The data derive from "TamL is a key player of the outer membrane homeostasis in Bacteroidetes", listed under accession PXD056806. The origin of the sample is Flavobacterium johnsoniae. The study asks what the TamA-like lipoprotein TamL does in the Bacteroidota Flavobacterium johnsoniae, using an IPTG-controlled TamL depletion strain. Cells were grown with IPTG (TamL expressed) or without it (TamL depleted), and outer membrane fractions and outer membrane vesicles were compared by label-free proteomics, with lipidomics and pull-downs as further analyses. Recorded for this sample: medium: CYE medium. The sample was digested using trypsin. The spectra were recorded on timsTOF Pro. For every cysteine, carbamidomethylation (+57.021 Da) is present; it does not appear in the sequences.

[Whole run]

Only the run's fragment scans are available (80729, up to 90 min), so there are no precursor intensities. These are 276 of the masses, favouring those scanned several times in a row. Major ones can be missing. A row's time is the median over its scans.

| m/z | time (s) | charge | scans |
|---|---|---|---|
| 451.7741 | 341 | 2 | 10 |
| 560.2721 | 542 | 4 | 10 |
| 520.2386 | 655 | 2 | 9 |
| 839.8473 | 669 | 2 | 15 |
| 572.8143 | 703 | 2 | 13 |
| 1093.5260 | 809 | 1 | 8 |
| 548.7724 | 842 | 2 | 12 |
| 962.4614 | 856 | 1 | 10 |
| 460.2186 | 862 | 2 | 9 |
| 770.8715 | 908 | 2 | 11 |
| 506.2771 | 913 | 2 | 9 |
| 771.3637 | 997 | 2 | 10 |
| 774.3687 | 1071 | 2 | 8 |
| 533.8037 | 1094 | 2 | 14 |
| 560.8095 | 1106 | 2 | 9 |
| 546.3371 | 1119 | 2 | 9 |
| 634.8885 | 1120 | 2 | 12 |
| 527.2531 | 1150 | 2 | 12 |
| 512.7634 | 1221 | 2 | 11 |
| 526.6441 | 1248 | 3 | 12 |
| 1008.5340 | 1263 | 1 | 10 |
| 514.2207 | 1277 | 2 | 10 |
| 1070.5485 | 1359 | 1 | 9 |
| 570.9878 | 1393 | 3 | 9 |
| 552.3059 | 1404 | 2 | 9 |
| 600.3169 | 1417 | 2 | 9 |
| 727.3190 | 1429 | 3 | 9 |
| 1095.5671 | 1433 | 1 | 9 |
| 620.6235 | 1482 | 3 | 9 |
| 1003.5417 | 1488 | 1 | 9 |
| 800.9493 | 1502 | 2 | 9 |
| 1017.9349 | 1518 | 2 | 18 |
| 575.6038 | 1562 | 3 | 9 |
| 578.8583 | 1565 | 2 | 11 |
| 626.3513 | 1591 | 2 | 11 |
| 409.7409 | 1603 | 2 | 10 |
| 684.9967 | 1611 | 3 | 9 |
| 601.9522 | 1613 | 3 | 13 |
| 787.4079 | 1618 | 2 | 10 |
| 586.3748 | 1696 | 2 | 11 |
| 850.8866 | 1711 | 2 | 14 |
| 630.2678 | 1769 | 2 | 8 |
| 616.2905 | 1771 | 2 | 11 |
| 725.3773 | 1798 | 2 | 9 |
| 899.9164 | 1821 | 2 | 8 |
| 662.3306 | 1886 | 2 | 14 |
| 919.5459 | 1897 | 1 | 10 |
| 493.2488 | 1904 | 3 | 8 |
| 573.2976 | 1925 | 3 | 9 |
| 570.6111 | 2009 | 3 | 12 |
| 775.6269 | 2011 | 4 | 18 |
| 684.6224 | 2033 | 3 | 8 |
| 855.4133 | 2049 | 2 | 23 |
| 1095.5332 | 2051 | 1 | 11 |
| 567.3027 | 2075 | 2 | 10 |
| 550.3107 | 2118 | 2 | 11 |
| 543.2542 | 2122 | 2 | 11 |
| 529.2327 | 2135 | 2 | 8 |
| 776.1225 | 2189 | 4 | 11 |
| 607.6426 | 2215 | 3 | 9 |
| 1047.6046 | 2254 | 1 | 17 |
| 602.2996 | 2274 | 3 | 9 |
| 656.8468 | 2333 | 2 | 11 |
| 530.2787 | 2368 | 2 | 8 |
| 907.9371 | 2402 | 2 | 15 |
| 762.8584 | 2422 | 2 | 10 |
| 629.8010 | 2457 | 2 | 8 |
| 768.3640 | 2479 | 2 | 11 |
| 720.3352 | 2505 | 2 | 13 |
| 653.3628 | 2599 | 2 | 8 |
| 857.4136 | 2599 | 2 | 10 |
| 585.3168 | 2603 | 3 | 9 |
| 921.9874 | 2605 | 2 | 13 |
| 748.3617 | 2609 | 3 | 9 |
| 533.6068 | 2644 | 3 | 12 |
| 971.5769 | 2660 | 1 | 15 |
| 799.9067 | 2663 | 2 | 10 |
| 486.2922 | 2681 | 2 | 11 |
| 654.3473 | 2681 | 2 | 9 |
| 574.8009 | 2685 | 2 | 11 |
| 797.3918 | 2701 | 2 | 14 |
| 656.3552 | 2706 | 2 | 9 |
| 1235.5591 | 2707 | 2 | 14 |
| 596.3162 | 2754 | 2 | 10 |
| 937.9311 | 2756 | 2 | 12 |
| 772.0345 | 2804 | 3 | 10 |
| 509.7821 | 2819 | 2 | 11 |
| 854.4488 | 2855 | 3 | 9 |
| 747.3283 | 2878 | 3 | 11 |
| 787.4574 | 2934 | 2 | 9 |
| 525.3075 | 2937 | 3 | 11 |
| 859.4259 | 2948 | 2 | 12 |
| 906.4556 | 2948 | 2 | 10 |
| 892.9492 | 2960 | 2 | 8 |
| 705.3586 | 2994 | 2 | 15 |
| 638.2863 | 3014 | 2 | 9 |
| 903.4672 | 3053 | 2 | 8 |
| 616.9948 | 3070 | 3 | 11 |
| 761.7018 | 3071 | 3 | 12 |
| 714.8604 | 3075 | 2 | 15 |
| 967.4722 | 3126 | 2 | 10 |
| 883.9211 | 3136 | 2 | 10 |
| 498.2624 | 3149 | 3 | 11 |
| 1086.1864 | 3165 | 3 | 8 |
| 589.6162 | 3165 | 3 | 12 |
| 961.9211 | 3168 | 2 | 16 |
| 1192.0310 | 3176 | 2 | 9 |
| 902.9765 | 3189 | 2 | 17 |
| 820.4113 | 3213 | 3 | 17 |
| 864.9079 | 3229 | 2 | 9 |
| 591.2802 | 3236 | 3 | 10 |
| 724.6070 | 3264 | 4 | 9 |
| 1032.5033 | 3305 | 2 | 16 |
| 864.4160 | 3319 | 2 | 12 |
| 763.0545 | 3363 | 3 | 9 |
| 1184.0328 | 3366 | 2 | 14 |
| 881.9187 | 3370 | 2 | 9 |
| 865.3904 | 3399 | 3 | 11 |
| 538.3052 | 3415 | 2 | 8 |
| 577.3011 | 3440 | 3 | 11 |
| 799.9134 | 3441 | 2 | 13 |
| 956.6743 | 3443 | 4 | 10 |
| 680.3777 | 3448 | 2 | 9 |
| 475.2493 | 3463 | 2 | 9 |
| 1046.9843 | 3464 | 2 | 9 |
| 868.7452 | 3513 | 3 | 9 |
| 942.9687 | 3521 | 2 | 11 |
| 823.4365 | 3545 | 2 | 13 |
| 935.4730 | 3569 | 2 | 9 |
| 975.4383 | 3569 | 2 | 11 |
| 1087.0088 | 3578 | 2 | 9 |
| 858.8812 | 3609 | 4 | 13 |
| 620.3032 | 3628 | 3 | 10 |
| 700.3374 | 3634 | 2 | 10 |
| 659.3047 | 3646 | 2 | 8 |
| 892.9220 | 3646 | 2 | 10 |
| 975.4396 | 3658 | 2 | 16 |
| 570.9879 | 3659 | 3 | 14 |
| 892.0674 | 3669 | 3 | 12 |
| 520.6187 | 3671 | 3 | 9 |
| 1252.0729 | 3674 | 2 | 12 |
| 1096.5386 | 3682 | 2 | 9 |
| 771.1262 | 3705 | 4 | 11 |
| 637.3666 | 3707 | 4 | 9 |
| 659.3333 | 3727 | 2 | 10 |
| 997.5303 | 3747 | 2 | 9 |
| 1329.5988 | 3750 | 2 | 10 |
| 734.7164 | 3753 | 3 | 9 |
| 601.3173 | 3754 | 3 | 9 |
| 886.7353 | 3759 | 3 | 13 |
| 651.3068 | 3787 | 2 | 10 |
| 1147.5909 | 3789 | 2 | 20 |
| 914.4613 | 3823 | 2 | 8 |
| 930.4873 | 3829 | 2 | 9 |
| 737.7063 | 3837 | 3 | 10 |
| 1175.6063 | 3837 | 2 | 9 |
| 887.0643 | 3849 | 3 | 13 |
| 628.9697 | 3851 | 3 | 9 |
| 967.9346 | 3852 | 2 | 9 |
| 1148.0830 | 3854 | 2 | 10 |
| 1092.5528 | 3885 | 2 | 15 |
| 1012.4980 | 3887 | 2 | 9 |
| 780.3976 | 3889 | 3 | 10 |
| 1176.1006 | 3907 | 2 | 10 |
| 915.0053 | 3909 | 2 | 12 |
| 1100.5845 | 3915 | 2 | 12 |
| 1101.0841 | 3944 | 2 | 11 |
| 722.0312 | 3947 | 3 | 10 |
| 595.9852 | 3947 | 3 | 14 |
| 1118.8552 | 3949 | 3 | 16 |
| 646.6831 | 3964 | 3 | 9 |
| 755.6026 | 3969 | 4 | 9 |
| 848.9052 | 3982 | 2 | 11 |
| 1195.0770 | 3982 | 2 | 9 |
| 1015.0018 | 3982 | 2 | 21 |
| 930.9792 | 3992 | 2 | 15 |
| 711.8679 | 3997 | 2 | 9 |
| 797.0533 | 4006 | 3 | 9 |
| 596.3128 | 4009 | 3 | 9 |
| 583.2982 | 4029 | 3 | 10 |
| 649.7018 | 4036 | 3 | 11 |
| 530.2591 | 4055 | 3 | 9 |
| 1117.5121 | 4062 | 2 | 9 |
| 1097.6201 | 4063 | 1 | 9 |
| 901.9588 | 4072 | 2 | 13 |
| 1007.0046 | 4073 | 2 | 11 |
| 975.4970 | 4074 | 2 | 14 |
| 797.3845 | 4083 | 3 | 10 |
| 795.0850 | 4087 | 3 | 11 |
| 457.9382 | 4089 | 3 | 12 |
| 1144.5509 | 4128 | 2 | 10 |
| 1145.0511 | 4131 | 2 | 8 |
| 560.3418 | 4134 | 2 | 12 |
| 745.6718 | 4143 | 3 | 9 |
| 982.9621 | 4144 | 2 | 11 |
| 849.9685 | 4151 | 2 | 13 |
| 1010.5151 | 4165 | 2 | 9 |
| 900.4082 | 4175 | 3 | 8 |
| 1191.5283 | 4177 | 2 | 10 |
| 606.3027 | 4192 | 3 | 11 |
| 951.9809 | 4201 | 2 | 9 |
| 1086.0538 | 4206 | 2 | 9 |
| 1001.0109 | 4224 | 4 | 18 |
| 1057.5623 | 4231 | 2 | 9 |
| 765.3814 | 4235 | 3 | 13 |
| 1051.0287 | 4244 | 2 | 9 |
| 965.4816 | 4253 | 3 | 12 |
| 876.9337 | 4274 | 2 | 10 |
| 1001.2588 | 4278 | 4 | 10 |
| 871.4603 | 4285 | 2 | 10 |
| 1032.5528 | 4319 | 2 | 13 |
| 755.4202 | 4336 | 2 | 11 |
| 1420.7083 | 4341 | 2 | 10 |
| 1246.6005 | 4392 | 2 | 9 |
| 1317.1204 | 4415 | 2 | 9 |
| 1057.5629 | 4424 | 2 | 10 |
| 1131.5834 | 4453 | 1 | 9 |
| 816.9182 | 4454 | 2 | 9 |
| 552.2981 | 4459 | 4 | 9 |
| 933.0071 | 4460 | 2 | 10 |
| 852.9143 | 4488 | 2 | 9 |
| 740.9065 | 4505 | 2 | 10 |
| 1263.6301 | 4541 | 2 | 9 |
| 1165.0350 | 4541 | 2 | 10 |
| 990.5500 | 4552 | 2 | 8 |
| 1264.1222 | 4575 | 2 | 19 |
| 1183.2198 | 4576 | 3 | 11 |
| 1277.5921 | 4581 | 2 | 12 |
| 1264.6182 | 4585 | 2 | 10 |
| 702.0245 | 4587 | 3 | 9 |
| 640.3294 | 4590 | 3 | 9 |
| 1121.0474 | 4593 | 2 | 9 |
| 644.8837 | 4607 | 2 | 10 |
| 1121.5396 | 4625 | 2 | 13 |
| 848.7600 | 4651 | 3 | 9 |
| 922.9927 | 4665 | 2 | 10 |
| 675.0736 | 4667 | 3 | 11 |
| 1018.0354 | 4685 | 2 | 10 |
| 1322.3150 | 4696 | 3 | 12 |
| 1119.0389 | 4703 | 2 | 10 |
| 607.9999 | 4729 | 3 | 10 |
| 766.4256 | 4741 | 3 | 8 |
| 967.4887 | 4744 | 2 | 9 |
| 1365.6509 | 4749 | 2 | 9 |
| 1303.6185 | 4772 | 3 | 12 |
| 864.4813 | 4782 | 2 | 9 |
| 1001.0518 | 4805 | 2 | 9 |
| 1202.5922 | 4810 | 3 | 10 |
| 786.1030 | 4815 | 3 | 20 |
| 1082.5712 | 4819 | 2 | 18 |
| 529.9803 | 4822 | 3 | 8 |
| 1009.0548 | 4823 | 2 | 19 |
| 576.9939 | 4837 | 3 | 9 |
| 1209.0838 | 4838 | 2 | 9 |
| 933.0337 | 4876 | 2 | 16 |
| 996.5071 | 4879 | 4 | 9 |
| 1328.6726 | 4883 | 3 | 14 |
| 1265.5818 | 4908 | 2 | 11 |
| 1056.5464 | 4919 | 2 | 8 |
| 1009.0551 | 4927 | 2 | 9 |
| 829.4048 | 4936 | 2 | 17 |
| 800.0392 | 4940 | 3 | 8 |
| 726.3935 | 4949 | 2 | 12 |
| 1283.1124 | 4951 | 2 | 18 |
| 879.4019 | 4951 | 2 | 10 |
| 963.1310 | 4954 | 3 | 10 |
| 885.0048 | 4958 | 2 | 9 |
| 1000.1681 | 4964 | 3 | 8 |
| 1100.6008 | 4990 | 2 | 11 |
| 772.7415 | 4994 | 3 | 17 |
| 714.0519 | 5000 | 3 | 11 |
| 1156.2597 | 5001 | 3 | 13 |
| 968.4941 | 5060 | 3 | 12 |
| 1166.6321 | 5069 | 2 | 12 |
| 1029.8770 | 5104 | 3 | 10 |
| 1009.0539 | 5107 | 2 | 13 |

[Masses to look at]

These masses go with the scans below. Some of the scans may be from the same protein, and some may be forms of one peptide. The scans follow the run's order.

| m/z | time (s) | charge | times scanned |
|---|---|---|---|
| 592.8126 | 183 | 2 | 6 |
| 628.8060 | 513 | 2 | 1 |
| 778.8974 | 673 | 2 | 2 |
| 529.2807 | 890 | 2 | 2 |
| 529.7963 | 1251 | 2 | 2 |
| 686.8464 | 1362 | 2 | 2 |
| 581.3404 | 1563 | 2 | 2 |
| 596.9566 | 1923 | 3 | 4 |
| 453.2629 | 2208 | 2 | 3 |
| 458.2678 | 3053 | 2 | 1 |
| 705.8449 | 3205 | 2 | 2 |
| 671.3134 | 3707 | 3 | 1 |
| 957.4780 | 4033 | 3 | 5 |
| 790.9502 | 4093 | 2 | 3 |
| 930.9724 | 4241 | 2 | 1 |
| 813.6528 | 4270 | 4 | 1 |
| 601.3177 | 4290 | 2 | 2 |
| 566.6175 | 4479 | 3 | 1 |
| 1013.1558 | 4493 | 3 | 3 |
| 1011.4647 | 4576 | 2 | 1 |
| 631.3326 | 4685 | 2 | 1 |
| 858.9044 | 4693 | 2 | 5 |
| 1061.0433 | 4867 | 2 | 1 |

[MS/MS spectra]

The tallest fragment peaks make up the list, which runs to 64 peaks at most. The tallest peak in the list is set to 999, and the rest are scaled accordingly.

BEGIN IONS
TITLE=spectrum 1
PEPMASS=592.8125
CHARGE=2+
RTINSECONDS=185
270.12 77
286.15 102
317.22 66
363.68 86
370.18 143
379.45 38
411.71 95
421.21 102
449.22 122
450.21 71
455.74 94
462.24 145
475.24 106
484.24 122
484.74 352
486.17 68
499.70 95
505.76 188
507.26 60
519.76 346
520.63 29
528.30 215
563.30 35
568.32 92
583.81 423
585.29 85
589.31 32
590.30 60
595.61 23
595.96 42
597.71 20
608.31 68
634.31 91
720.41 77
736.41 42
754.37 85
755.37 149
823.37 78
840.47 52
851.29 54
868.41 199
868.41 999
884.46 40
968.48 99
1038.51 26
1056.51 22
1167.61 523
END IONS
Top candidate: ERYPAHNVAK 99%
Protein: Xaa-Pro aminopeptidase (SAMN05444388_109128, A0A1M5S5B0)
Matched peaks: b2 286.15, y3 317.22, a3 421.21, b3 449.22, b8-H2O^2 475.24, b8^2 484.24, b9^2 519.76, y9^2 528.30, y5 568.32, prec-H2O^2 583.81, int PAHNVA 590.30, y7 736.41, b6 754.37, b7 868.41, b9 1038.51

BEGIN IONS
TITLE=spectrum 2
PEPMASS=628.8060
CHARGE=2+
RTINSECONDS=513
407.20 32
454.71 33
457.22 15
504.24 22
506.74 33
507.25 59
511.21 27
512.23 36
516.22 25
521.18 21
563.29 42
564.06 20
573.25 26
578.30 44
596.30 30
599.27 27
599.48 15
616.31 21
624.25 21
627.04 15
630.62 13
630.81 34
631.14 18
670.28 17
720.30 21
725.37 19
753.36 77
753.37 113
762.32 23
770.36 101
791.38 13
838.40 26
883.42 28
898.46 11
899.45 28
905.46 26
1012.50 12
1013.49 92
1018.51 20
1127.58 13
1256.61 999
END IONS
Top candidate: MINKEHPMEK 99%
Protein: asparagine synthase (glutamine-hydrolyzing) (SAMN05444388_10610, A0A1M5PQH6)
Matched peaks: y3 407.20, y4 504.24, y8^2 506.74, y9^2 563.29, b5-NH3 599.27, b5 616.31, b6 753.37, y6 770.36, y7 898.46, y8 1012.50, prec 1256.61

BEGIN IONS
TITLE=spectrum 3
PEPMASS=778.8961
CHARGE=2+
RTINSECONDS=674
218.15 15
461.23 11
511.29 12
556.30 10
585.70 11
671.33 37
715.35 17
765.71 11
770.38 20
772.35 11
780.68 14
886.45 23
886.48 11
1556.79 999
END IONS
Top candidate: KANELDPKNDDVAK 60%; else none of these 40%
Protein: Tetratricopeptide TPR_2 repeat protein (Fjoh_2585, A5FGQ1), if the peptide is right
Matched peaks: y2 218.15, b5 556.30, b6 671.33, prec-NH3^2 770.38, y8 886.45, prec 1556.79

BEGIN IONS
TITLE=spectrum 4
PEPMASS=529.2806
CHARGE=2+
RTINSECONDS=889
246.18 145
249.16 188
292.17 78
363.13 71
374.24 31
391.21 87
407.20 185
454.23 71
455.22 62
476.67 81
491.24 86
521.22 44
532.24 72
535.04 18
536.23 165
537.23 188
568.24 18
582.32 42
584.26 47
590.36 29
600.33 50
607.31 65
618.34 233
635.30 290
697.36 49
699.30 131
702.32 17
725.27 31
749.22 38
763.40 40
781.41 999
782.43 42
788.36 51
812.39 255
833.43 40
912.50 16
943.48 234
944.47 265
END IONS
Top candidate: LYYKEDVK 99%
Protein: Gliding motility lipoprotein GldH (gldH, Q8KRP0)
Matched peaks: y2 246.18, a2 249.16, y6^2 391.21, int YKED 536.23, y5-H2O 600.33, y5 618.34, b5 697.36, y6-H2O 763.40, y6 781.41, b6 812.39, y7 944.47

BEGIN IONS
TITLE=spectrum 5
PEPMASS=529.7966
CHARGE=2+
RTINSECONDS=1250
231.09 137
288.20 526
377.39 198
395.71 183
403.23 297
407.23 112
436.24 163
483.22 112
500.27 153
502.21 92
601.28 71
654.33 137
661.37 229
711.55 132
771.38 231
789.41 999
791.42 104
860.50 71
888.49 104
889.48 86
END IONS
Top candidate: GLVEEKDLR 98%
Protein: Electron transfer flavoprotein subunit beta (Fjoh_1474, A5FJW1)
Matched peaks: y2 288.20, y3 403.23, int EEKD 502.21, b7 771.38, y6 789.41, y7 888.49

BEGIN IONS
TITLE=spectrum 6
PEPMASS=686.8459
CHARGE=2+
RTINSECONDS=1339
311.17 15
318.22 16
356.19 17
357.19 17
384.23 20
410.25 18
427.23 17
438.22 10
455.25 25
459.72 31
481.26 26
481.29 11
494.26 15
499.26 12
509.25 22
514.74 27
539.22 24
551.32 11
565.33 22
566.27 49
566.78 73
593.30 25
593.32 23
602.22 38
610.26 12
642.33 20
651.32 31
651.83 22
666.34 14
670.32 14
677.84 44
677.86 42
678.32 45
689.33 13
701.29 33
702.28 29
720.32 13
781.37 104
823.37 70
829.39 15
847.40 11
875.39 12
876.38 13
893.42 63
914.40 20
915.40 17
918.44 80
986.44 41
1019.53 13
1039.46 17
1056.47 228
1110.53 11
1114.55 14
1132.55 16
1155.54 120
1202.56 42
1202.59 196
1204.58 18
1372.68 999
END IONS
Top candidate: AVANVHDDAYVKA 99%
Protein: asparagine synthase (glutamine-hydrolyzing) (SAMN05444388_10610, A0A1M5PQH6)
Matched peaks: b4 356.19, y8^2 459.72, y9^2 509.25, y5 551.32, y10^2 566.27, b12^2 642.33, y12^2 651.32, y6 666.34, prec-H2O^2 677.84, b7-H2O 689.33, y7 781.37, b9-H2O 875.39, b9-NH3 876.38, b9 893.42, y8 918.44, b10-NH3 1039.46, b10 1056.47, b11 1155.54, y11 1202.59, prec 1372.68

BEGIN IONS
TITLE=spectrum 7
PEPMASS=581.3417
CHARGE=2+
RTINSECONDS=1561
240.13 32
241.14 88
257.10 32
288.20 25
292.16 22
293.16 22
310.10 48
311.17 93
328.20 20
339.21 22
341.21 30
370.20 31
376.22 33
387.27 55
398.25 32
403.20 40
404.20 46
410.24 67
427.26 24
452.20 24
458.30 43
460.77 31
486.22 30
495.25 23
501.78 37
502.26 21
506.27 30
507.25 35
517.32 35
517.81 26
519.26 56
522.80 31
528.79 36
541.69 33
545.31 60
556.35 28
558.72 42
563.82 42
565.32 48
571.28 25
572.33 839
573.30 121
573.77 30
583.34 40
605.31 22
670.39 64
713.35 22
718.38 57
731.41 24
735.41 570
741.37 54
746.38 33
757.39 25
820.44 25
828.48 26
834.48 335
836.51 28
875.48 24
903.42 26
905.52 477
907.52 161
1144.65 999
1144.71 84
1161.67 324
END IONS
Top candidate: QKAVYNAVLR 99%
Protein: Xaa-Pro aminopeptidase (SAMN05444388_109128, A0A1M5S5B0)
Matched peaks: b2-NH3 240.13, y2 288.20, b3-NH3 311.17, b3 328.20, y3 387.27, b4-NH3 410.24, y4 458.30, y9^2 517.32, prec-H2O^2 572.33, b5-NH3 573.30, y6-NH3 718.38, y6 735.41, b7-H2O 757.39, y7 834.48, y8 905.52, prec 1161.67

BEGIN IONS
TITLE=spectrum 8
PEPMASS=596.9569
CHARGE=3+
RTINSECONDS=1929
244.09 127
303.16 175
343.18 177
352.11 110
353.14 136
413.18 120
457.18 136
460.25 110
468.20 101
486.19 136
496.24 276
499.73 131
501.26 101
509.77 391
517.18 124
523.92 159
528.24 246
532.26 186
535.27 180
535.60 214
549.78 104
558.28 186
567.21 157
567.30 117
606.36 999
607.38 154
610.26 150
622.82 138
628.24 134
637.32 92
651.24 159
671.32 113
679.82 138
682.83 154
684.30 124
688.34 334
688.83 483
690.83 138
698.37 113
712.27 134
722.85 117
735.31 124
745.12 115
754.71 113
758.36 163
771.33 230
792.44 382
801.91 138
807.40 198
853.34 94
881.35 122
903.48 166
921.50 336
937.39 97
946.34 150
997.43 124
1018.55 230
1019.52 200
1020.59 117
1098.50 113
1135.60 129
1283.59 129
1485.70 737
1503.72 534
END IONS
Top candidate: ADVQNENPEWPAYKK 99%
Protein: Xaa-Pro aminopeptidase (SAMN05444388_109128, A0A1M5S5B0)
Matched peaks: int NE 244.09, y8-NH3^2 501.26, y8^2 509.77, b5 528.24, y9-NH3^2 558.28, y5 606.36, y11-NH3^2 679.82, y11^2 688.34, b7 771.33, y6 792.44, y13^2 801.91, y7-H2O 903.48, y7 921.50, b9 997.43, y8 1018.55, y12-H2O 1485.70, y12 1503.72

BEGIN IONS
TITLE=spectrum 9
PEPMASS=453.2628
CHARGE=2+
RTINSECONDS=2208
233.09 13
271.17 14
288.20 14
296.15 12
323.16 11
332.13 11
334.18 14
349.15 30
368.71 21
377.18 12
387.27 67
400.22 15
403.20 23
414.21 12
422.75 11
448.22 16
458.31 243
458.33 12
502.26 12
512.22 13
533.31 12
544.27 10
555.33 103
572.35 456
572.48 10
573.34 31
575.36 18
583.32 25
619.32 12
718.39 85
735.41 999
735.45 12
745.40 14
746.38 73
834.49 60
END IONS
Relative to scan 7, the neutral mass is about 256.16 Da lighter. Shared peaks include scan 7's y2, y3, y4, y6 and y7.
Top candidate: AVYNAVLR 99%
Protein: Xaa-Pro aminopeptidase (SAMN05444388_109128, A0A1M5S5B0)
Matched peaks: y2-NH3 271.17, y2 288.20, b3 334.18, int YNA 349.15, y3 387.27, b4 448.22, y4 458.31, y5-NH3 555.33, y5 572.35, y6-NH3 718.39, y6 735.41, y7 834.49

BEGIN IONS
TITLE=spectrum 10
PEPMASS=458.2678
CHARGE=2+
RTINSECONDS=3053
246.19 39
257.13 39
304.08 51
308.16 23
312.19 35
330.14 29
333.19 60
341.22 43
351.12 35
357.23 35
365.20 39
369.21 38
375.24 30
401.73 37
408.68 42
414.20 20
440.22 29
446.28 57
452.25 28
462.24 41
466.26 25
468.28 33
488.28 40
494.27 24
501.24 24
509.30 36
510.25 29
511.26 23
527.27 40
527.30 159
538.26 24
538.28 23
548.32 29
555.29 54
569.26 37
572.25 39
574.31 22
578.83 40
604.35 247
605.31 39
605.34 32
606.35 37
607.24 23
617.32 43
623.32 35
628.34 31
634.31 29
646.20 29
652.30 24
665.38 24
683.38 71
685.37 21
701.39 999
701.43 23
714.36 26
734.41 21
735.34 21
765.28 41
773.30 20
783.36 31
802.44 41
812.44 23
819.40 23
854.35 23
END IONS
Top candidate: LTPGTLWK 99%
Protein: Xaa-Pro aminopeptidase (SAMN05444388_109128, A0A1M5S5B0)
Matched peaks: b3 312.19, y2 333.19, a4 341.22, b4 369.21, y7^2 401.73, y3 446.28, b5-H2O 452.25, y5 604.35, y6-H2O 683.38, y6 701.39, y7 802.44

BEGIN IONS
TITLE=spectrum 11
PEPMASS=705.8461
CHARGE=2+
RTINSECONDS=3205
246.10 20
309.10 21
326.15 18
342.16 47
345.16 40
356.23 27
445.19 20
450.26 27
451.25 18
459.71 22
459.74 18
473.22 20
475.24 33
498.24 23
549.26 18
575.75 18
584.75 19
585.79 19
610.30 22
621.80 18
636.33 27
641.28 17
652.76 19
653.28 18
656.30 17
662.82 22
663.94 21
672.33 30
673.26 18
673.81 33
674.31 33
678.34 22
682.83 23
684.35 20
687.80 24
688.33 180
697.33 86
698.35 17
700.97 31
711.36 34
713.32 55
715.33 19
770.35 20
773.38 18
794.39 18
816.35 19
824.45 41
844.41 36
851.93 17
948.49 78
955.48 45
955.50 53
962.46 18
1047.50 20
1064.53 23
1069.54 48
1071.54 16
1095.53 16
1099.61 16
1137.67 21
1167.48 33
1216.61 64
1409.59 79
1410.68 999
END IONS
Top candidate: GHFNMINFTTTK 90%
Protein: ApaG protein (BKM63_09785, A0A1J7BTL1)
Matched peaks: b3 342.16, y4 450.26, prec-NH3^2 697.33, y7 824.45, y8 955.50, y9 1069.54, y10 1216.61, prec 1410.68

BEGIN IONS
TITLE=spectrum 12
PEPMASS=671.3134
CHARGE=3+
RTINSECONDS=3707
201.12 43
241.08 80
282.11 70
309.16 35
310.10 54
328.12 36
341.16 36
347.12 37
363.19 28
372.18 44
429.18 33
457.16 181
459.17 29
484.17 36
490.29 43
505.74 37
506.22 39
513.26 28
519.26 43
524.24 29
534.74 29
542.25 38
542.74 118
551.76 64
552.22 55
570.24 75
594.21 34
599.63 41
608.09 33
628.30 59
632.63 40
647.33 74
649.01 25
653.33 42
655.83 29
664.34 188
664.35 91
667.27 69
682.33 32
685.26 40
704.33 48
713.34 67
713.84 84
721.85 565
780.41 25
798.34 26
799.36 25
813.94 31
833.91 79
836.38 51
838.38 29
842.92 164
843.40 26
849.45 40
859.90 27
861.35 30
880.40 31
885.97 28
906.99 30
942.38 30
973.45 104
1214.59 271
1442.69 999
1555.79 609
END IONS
Top candidate: (-18.01)-ESEEIDLIQHACDITEK 70%; else none of these 30%
Protein: Xaa-Pro aminopeptidase (SAMN05444388_109128, A0A1M5S5B0), if the peptide is right
Matched peaks: b3-H2O 310.10, b3 328.12, int EEI 372.18, b4 457.16, y4 490.29, y9-H2O^2 542.25, y9-NH3^2 542.74, b5-H2O 552.22, b5 570.24, y11-NH3^2 655.83, y11^2 664.34, b6-H2O 667.27, b6 685.26, y12-NH3^2 713.34, y12-NH3^2 isotope 713.84, y12^2 721.85, b7 798.34, y14-H2O^2 833.91, y7 836.38, y14^2 842.92, b15-H2O^2 859.90, y8 973.45, y10 1214.59, y12 1442.69, y13 1555.79

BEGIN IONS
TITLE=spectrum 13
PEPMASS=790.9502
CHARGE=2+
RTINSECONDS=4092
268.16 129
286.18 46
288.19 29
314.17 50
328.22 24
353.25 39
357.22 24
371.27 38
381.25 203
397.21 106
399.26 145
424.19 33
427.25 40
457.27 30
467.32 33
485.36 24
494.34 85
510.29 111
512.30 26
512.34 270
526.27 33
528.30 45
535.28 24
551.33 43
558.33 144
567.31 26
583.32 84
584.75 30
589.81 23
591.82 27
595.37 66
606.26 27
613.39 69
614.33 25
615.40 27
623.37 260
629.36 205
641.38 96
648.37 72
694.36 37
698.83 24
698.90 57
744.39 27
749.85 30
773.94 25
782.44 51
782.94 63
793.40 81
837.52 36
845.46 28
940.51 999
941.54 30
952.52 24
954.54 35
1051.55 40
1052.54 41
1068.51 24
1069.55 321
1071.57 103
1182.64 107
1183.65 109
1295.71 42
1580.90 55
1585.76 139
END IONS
Top candidate: ALTILEPVDAPVNTK 99%
Protein: Electron transfer flavoprotein subunit beta (Fjoh_1474, A5FJW1)
Matched peaks: b3-H2O 268.16, b3 286.18, a4 371.27, b4-H2O 381.25, b4 399.26, int TILE 457.27, b5-H2O 494.34, b5 512.34, y10-H2O^2 526.27, y10^2 535.28, y5 558.33, y11^2 591.82, a6 613.39, b6-H2O 623.37, y6 629.36, b6 641.38, y12^2 648.37, y13^2 698.90, y7 744.39, prec-NH3^2 782.44, prec-NH3^2 isotope 782.94, b8 837.52, y9 940.51, b9 952.52, y10-H2O 1051.55, y10-NH3 1052.54, y10 1069.55, y11 1182.64, y11 isotope 1183.65, y12 1295.71

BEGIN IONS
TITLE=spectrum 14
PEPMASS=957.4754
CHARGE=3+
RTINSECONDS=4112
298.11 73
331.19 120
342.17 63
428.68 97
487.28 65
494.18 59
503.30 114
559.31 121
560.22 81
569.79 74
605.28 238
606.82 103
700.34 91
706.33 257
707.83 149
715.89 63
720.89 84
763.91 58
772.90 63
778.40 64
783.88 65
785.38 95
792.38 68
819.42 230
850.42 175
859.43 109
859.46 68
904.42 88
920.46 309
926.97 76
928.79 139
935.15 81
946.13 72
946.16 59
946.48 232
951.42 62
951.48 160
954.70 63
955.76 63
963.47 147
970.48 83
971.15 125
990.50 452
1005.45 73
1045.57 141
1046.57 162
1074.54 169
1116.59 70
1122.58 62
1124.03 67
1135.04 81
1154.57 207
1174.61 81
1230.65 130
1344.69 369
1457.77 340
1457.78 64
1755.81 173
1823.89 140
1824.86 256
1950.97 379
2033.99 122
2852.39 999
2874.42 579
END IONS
Top candidate: no confident match
Some peaks fit a peptide that may have been co-isolated: KFNLSNEIVANGGLNGSYATITTADGNK [z=3] - b4 503.30, y7 706.33, y8 819.42, b9 1045.57, y11 1154.57, b11 1230.65, b13 1344.69, b14 1457.77

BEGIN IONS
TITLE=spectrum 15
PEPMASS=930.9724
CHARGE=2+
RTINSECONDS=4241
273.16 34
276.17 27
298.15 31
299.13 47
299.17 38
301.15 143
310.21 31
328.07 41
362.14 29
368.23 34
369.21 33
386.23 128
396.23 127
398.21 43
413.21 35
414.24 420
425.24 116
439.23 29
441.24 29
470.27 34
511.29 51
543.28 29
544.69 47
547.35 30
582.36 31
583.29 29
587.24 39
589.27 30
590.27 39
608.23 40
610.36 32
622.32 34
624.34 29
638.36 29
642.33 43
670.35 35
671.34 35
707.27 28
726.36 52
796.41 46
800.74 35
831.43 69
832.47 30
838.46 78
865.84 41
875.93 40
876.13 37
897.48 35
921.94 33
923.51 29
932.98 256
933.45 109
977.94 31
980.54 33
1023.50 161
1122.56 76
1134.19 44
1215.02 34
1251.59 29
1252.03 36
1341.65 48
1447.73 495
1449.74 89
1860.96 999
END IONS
Top candidate: LSGGVPVEVPTSVETDFK 90%
Protein: Aminotransferase (SAMN05444388_101160, A0A1M5FXS2)
Matched peaks: y2-H2O 276.17, int SGGV 301.15, b5-H2O 396.23, b5 414.24, int VPVE 425.24, b6 511.29, a7 582.36, b7 610.36, b9 838.46, y9 1023.50, y10 1122.56, y13 1447.73, prec 1860.96

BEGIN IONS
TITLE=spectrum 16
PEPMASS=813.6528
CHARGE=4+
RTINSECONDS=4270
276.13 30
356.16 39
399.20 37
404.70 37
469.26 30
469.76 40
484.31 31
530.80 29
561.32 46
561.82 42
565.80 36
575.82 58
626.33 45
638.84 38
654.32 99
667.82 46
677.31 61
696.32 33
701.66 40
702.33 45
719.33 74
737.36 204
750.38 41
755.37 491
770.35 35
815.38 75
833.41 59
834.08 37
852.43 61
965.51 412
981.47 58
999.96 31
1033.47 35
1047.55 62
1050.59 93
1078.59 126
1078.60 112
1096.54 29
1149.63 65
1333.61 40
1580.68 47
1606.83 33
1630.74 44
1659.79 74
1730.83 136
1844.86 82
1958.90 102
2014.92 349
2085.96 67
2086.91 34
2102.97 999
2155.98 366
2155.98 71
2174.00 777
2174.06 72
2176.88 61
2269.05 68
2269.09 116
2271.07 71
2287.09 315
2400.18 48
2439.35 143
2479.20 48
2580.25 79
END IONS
Top candidate: SKGFAYTPIIASGNNANVLHYIENNQQCK 90%
Protein: Xaa-Pro aminopeptidase (SAMN05444388_109128, A0A1M5S5B0)
Matched peaks: int NANV 399.20, b10-H2O^2 530.80, a6 626.33, b13-NH3^2 638.84, b6 654.32, y5 677.31, y18^3 701.66, b7-H2O 737.36, b7 755.37, b8 852.43, b9 965.51, y17-NH3^2 999.96, y8 1033.47, a10 1050.59, b10 1078.59, b11 1149.63, y10 1333.61, y13 1659.79, y14 1730.83, y15 1844.86, y16 1958.90, y18-NH3 2085.96, y18 2102.97, y19-H2O 2155.98, y19 2174.00, y20-H2O 2269.09, y20 2287.09, y21 2400.18, y22-H2O 2479.20, y23-H2O 2580.25

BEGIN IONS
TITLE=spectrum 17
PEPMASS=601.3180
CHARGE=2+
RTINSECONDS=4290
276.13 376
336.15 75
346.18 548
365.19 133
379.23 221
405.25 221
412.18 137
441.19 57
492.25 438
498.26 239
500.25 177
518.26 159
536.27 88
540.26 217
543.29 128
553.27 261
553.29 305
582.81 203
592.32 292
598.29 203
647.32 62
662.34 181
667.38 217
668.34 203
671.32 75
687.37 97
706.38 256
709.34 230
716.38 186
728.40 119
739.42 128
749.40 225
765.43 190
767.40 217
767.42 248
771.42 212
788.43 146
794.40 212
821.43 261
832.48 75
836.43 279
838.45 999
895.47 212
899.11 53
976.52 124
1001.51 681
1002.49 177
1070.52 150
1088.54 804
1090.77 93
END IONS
Top candidate: ISYATLGAFMK 99%
Protein: dGTPase (SAMN05444388_101412, A0A1M5GH98)
Matched peaks: b3-H2O 346.18, y9-H2O^2 492.25, b5-H2O 518.26, b5 536.27, y5 553.29, prec-H2O^2 592.32, b7 706.38, y7-H2O 749.40, y7 767.40, y8-NH3 821.43, y8 838.45, y9 1001.51, y10-H2O 1070.52, y10 1088.54

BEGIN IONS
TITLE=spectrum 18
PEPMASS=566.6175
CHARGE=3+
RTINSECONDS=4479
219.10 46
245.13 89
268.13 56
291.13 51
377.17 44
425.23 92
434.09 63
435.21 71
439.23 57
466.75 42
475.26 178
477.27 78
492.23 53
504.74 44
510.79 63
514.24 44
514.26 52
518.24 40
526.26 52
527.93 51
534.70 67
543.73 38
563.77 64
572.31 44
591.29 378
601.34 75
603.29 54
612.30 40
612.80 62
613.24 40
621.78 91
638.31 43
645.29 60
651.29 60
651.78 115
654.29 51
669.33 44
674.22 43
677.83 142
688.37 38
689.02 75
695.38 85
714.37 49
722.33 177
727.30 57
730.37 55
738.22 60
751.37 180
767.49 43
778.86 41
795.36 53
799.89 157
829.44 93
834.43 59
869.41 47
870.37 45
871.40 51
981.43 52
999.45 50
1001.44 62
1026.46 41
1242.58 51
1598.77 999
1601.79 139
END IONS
Top candidate: VPFLDKEFMDVAMR 99%
Protein: asparagine synthase (glutamine-hydrolyzing) (SAMN05444388_10610, A0A1M5PQH6)
Matched peaks: y7^2 435.21, y9^2 563.77, b5 572.31, y5 591.29, int PFLDK 601.34, b10-NH3^2 603.29, y11^2 677.83, y6 722.33, y12^2 751.37, y13^2 799.89, b7 829.44, y7 869.41, y8-NH3 981.43, y13 1598.77

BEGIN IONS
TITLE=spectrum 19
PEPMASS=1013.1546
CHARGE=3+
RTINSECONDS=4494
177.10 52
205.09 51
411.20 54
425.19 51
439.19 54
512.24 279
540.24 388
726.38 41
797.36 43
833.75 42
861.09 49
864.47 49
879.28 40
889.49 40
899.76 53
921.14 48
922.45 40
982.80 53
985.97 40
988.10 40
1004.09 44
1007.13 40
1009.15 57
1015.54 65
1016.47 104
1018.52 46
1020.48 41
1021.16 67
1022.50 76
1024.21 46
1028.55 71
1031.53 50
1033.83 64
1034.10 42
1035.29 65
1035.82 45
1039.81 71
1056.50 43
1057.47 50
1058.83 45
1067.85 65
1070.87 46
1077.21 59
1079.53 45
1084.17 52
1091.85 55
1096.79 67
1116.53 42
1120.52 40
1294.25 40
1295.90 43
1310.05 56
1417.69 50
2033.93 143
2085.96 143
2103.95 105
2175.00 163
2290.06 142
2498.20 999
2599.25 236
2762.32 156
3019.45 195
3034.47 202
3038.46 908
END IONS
Top candidate: unassigned

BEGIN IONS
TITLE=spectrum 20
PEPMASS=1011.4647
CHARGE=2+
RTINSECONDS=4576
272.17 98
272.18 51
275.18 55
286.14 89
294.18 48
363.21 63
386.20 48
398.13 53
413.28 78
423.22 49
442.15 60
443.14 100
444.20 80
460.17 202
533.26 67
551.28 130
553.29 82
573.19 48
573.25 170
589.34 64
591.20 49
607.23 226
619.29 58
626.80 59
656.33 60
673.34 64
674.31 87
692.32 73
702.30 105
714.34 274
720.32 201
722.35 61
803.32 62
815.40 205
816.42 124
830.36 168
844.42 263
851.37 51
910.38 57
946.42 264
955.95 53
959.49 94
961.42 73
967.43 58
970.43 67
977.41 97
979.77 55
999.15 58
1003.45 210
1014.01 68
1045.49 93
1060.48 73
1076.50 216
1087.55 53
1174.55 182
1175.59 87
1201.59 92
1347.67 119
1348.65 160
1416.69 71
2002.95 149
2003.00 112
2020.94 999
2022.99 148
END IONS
Top candidate: SNEEFLQEVMTYQEFK 99%
Protein: Hypothetical lipoprotein (Fjoh_2300, A5FHJ6)
Matched peaks: y2 294.18, y3 423.22, b4-H2O 442.15, b4-NH3 443.14, b4 460.17, y4 551.28, b5 607.23, a6 692.32, b6-H2O 702.30, y5 714.34, b6 720.32, y6 815.40, b7-H2O 830.36, y7 946.42, b8 977.41, y8 1045.49, b9 1076.50, y9 1174.55

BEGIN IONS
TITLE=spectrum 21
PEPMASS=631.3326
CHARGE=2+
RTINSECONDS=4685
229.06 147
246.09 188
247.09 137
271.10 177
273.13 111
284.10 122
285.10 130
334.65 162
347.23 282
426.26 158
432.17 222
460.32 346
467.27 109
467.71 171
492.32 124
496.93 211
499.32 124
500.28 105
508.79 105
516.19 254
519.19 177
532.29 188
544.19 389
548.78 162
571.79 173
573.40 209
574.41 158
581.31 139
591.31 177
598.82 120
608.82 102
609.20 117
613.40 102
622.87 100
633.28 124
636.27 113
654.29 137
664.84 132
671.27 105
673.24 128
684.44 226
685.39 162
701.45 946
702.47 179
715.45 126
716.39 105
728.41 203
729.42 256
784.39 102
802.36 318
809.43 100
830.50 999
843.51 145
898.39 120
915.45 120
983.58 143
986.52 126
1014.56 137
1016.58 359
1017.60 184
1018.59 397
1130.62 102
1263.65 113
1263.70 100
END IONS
Top candidate: MNWEQLLSLK 99%
Protein: dGTPase (SAMN05444388_101412, A0A1M5GH98)
Matched peaks: b2-NH3 229.06, b2 246.09, y3 347.23, b3 432.17, y4 460.32, y8-NH3^2 500.28, y8^2 508.79, b4-NH3 544.19, y5 573.40, b5-H2O 671.27, y6-NH3 684.44, y6 701.45, b6 802.36, y7 830.50, b7 915.45, y8 1016.58, y9 1130.62

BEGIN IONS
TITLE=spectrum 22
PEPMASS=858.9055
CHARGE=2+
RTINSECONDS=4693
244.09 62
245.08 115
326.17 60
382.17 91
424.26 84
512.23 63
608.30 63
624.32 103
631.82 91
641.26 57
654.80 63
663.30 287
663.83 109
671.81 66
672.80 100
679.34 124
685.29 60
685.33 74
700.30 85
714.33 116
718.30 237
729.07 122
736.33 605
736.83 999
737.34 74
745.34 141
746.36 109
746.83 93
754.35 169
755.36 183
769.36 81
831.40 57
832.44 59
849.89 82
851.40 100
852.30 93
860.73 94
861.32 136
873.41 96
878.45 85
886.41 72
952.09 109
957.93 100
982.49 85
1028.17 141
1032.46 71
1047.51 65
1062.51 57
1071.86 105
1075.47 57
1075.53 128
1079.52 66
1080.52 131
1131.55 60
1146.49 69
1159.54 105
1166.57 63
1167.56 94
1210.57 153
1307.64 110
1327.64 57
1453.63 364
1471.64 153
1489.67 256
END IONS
Top candidate: NIPVEADEIETLMNE 90%
Protein: Xaa-Pro aminopeptidase (SAMN05444388_109128, A0A1M5S5B0)
Matched peaks: y2-H2O 244.09, int PVE 326.17, b4 424.26, int PVEAD 512.23, b6 624.32, y6-H2O 718.30, y6 736.33, y7-H2O 831.40, prec-H2O^2 849.89, y9-H2O 1075.47, y10-H2O 1146.49, b12-NH3 1307.64, y13-H2O 1471.64, y13 1489.67

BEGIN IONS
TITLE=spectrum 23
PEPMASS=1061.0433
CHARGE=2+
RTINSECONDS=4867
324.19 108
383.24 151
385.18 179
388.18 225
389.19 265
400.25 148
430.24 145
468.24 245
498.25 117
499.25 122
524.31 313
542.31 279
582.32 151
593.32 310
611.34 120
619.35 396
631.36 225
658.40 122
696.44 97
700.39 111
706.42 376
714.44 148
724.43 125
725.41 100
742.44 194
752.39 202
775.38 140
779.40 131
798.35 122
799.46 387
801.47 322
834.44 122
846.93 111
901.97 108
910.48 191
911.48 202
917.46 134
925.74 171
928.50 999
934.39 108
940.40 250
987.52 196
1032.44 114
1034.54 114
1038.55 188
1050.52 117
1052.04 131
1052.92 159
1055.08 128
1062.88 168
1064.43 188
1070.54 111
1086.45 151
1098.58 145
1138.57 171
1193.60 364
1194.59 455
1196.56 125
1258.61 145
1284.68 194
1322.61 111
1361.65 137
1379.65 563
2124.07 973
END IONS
Top candidate: DIISLSLGEPDFNTPDFIK 90%
Protein: Aminotransferase (SAMN05444388_101160, A0A1M5FXS2)
Matched peaks: b3-H2O 324.19, b5-H2O 524.31, b5 542.31, b6-H2O 611.34, y5 619.35, a7 714.44, b7-H2O 724.43, b7 742.44, b8 799.46, y7 834.44, y15^2 846.93, b9-H2O 910.48, b9-H2O isotope 911.48, b9 928.50, prec-H2O^2 1052.04, y10 1193.60, y10 isotope 1194.59, y11 1322.61, y12-H2O 1361.65, y12 1379.65

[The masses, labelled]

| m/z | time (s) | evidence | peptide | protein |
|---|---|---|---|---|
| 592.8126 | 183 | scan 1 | ERYPAHNVAK | Xaa-Pro aminopeptidase (A0A1M5S5B0) |
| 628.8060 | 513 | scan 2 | MINKEHPMEK | asparagine synthase (glutamine-hydrolyzing) (A0A1M5PQH6) |
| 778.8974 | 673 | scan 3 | KANELDPKNDDVAK (uncertain) | Tetratricopeptide TPR_2 repeat protein (A5FGQ1), if the peptide is right |
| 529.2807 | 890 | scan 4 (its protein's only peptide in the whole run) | LYYKEDVK | gldH (rests on one peptide) |
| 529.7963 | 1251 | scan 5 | GLVEEKDLR | Electron transfer flavoprotein subunit beta (A5FJW1) |
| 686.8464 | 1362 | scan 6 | AVANVHDDAYVKA | asparagine synthase (glutamine-hydrolyzing) (A0A1M5PQH6) |
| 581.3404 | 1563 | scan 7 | QKAVYNAVLR | Xaa-Pro aminopeptidase (A0A1M5S5B0) |
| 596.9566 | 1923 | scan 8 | ADVQNENPEWPAYKK | Xaa-Pro aminopeptidase (A0A1M5S5B0) |
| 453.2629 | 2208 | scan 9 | AVYNAVLR | Xaa-Pro aminopeptidase (A0A1M5S5B0) |
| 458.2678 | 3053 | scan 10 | LTPGTLWK | Xaa-Pro aminopeptidase (A0A1M5S5B0) |
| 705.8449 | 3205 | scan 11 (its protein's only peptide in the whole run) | GHFNMINFTTTK | ApaG protein (A0A1J7BTL1) (rests on one peptide) |
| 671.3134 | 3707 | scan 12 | (-18.01)-ESEEIDLIQHACDITEK (uncertain) | Xaa-Pro aminopeptidase (A0A1M5S5B0), if the peptide is right |
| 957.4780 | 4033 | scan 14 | unknown | - |
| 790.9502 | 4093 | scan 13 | ALTILEPVDAPVNTK | Electron transfer flavoprotein subunit beta (A5FJW1) |
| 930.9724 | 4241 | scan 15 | LSGGVPVEVPTSVETDFK | Aminotransferase (A0A1M5FXS2) |
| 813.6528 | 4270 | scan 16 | SKGFAYTPIIASGNNANVLHYIENNQQCK | Xaa-Pro aminopeptidase (A0A1M5S5B0) |
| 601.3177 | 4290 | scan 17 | ISYATLGAFMK | dGTPase (A0A1M5GH98) |
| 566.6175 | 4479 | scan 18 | VPFLDKEFMDVAMR | asparagine synthase (glutamine-hydrolyzing) (A0A1M5PQH6) |
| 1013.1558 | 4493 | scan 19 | unknown | - |
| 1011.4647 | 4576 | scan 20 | SNEEFLQEVMTYQEFK | Hypothetical lipoprotein (A5FHJ6) |
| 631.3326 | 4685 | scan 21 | MNWEQLLSLK | dGTPase (A0A1M5GH98) |
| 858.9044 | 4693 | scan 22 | NIPVEADEIETLMNE | Xaa-Pro aminopeptidase (A0A1M5S5B0) |
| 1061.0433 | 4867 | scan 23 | DIISLSLGEPDFNTPDFIK | Aminotransferase (A0A1M5FXS2) |

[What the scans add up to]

- Scans 1, 7, 8, 9, 10, 16 and 22: 7 peptides of Xaa-Pro aminopeptidase (SAMN05444388_109128, A0A1M5S5B0). These scans cover residues 158-167, 227-255, 289-298, 307-314, 337-351 and 416-430 of its 430 residues. Scan 12 may belong here too.
- Scans 2, 6 and 18: 3 peptides of asparagine synthase (glutamine-hydrolyzing) (SAMN05444388_10610, A0A1M5PQH6). These scans cover residues 402-415, 422-431 and 546-558 of its 558 residues.
- Scans 5 and 13: 2 peptides of Electron transfer flavoprotein subunit beta (Fjoh_1474, A5FJW1). These scans cover residues 177-185 and 199-213 of its 248 residues.
- Scans 15 and 23: 2 peptides of Aminotransferase (SAMN05444388_101160, A0A1M5FXS2). These scans cover residues 33-51 and 135-152 of its 396 residues.
- Scans 17 and 21: 2 peptides of dGTPase (SAMN05444388_101412, A0A1M5GH98). These scans cover residues 1-10 and 180-190 of its 448 residues.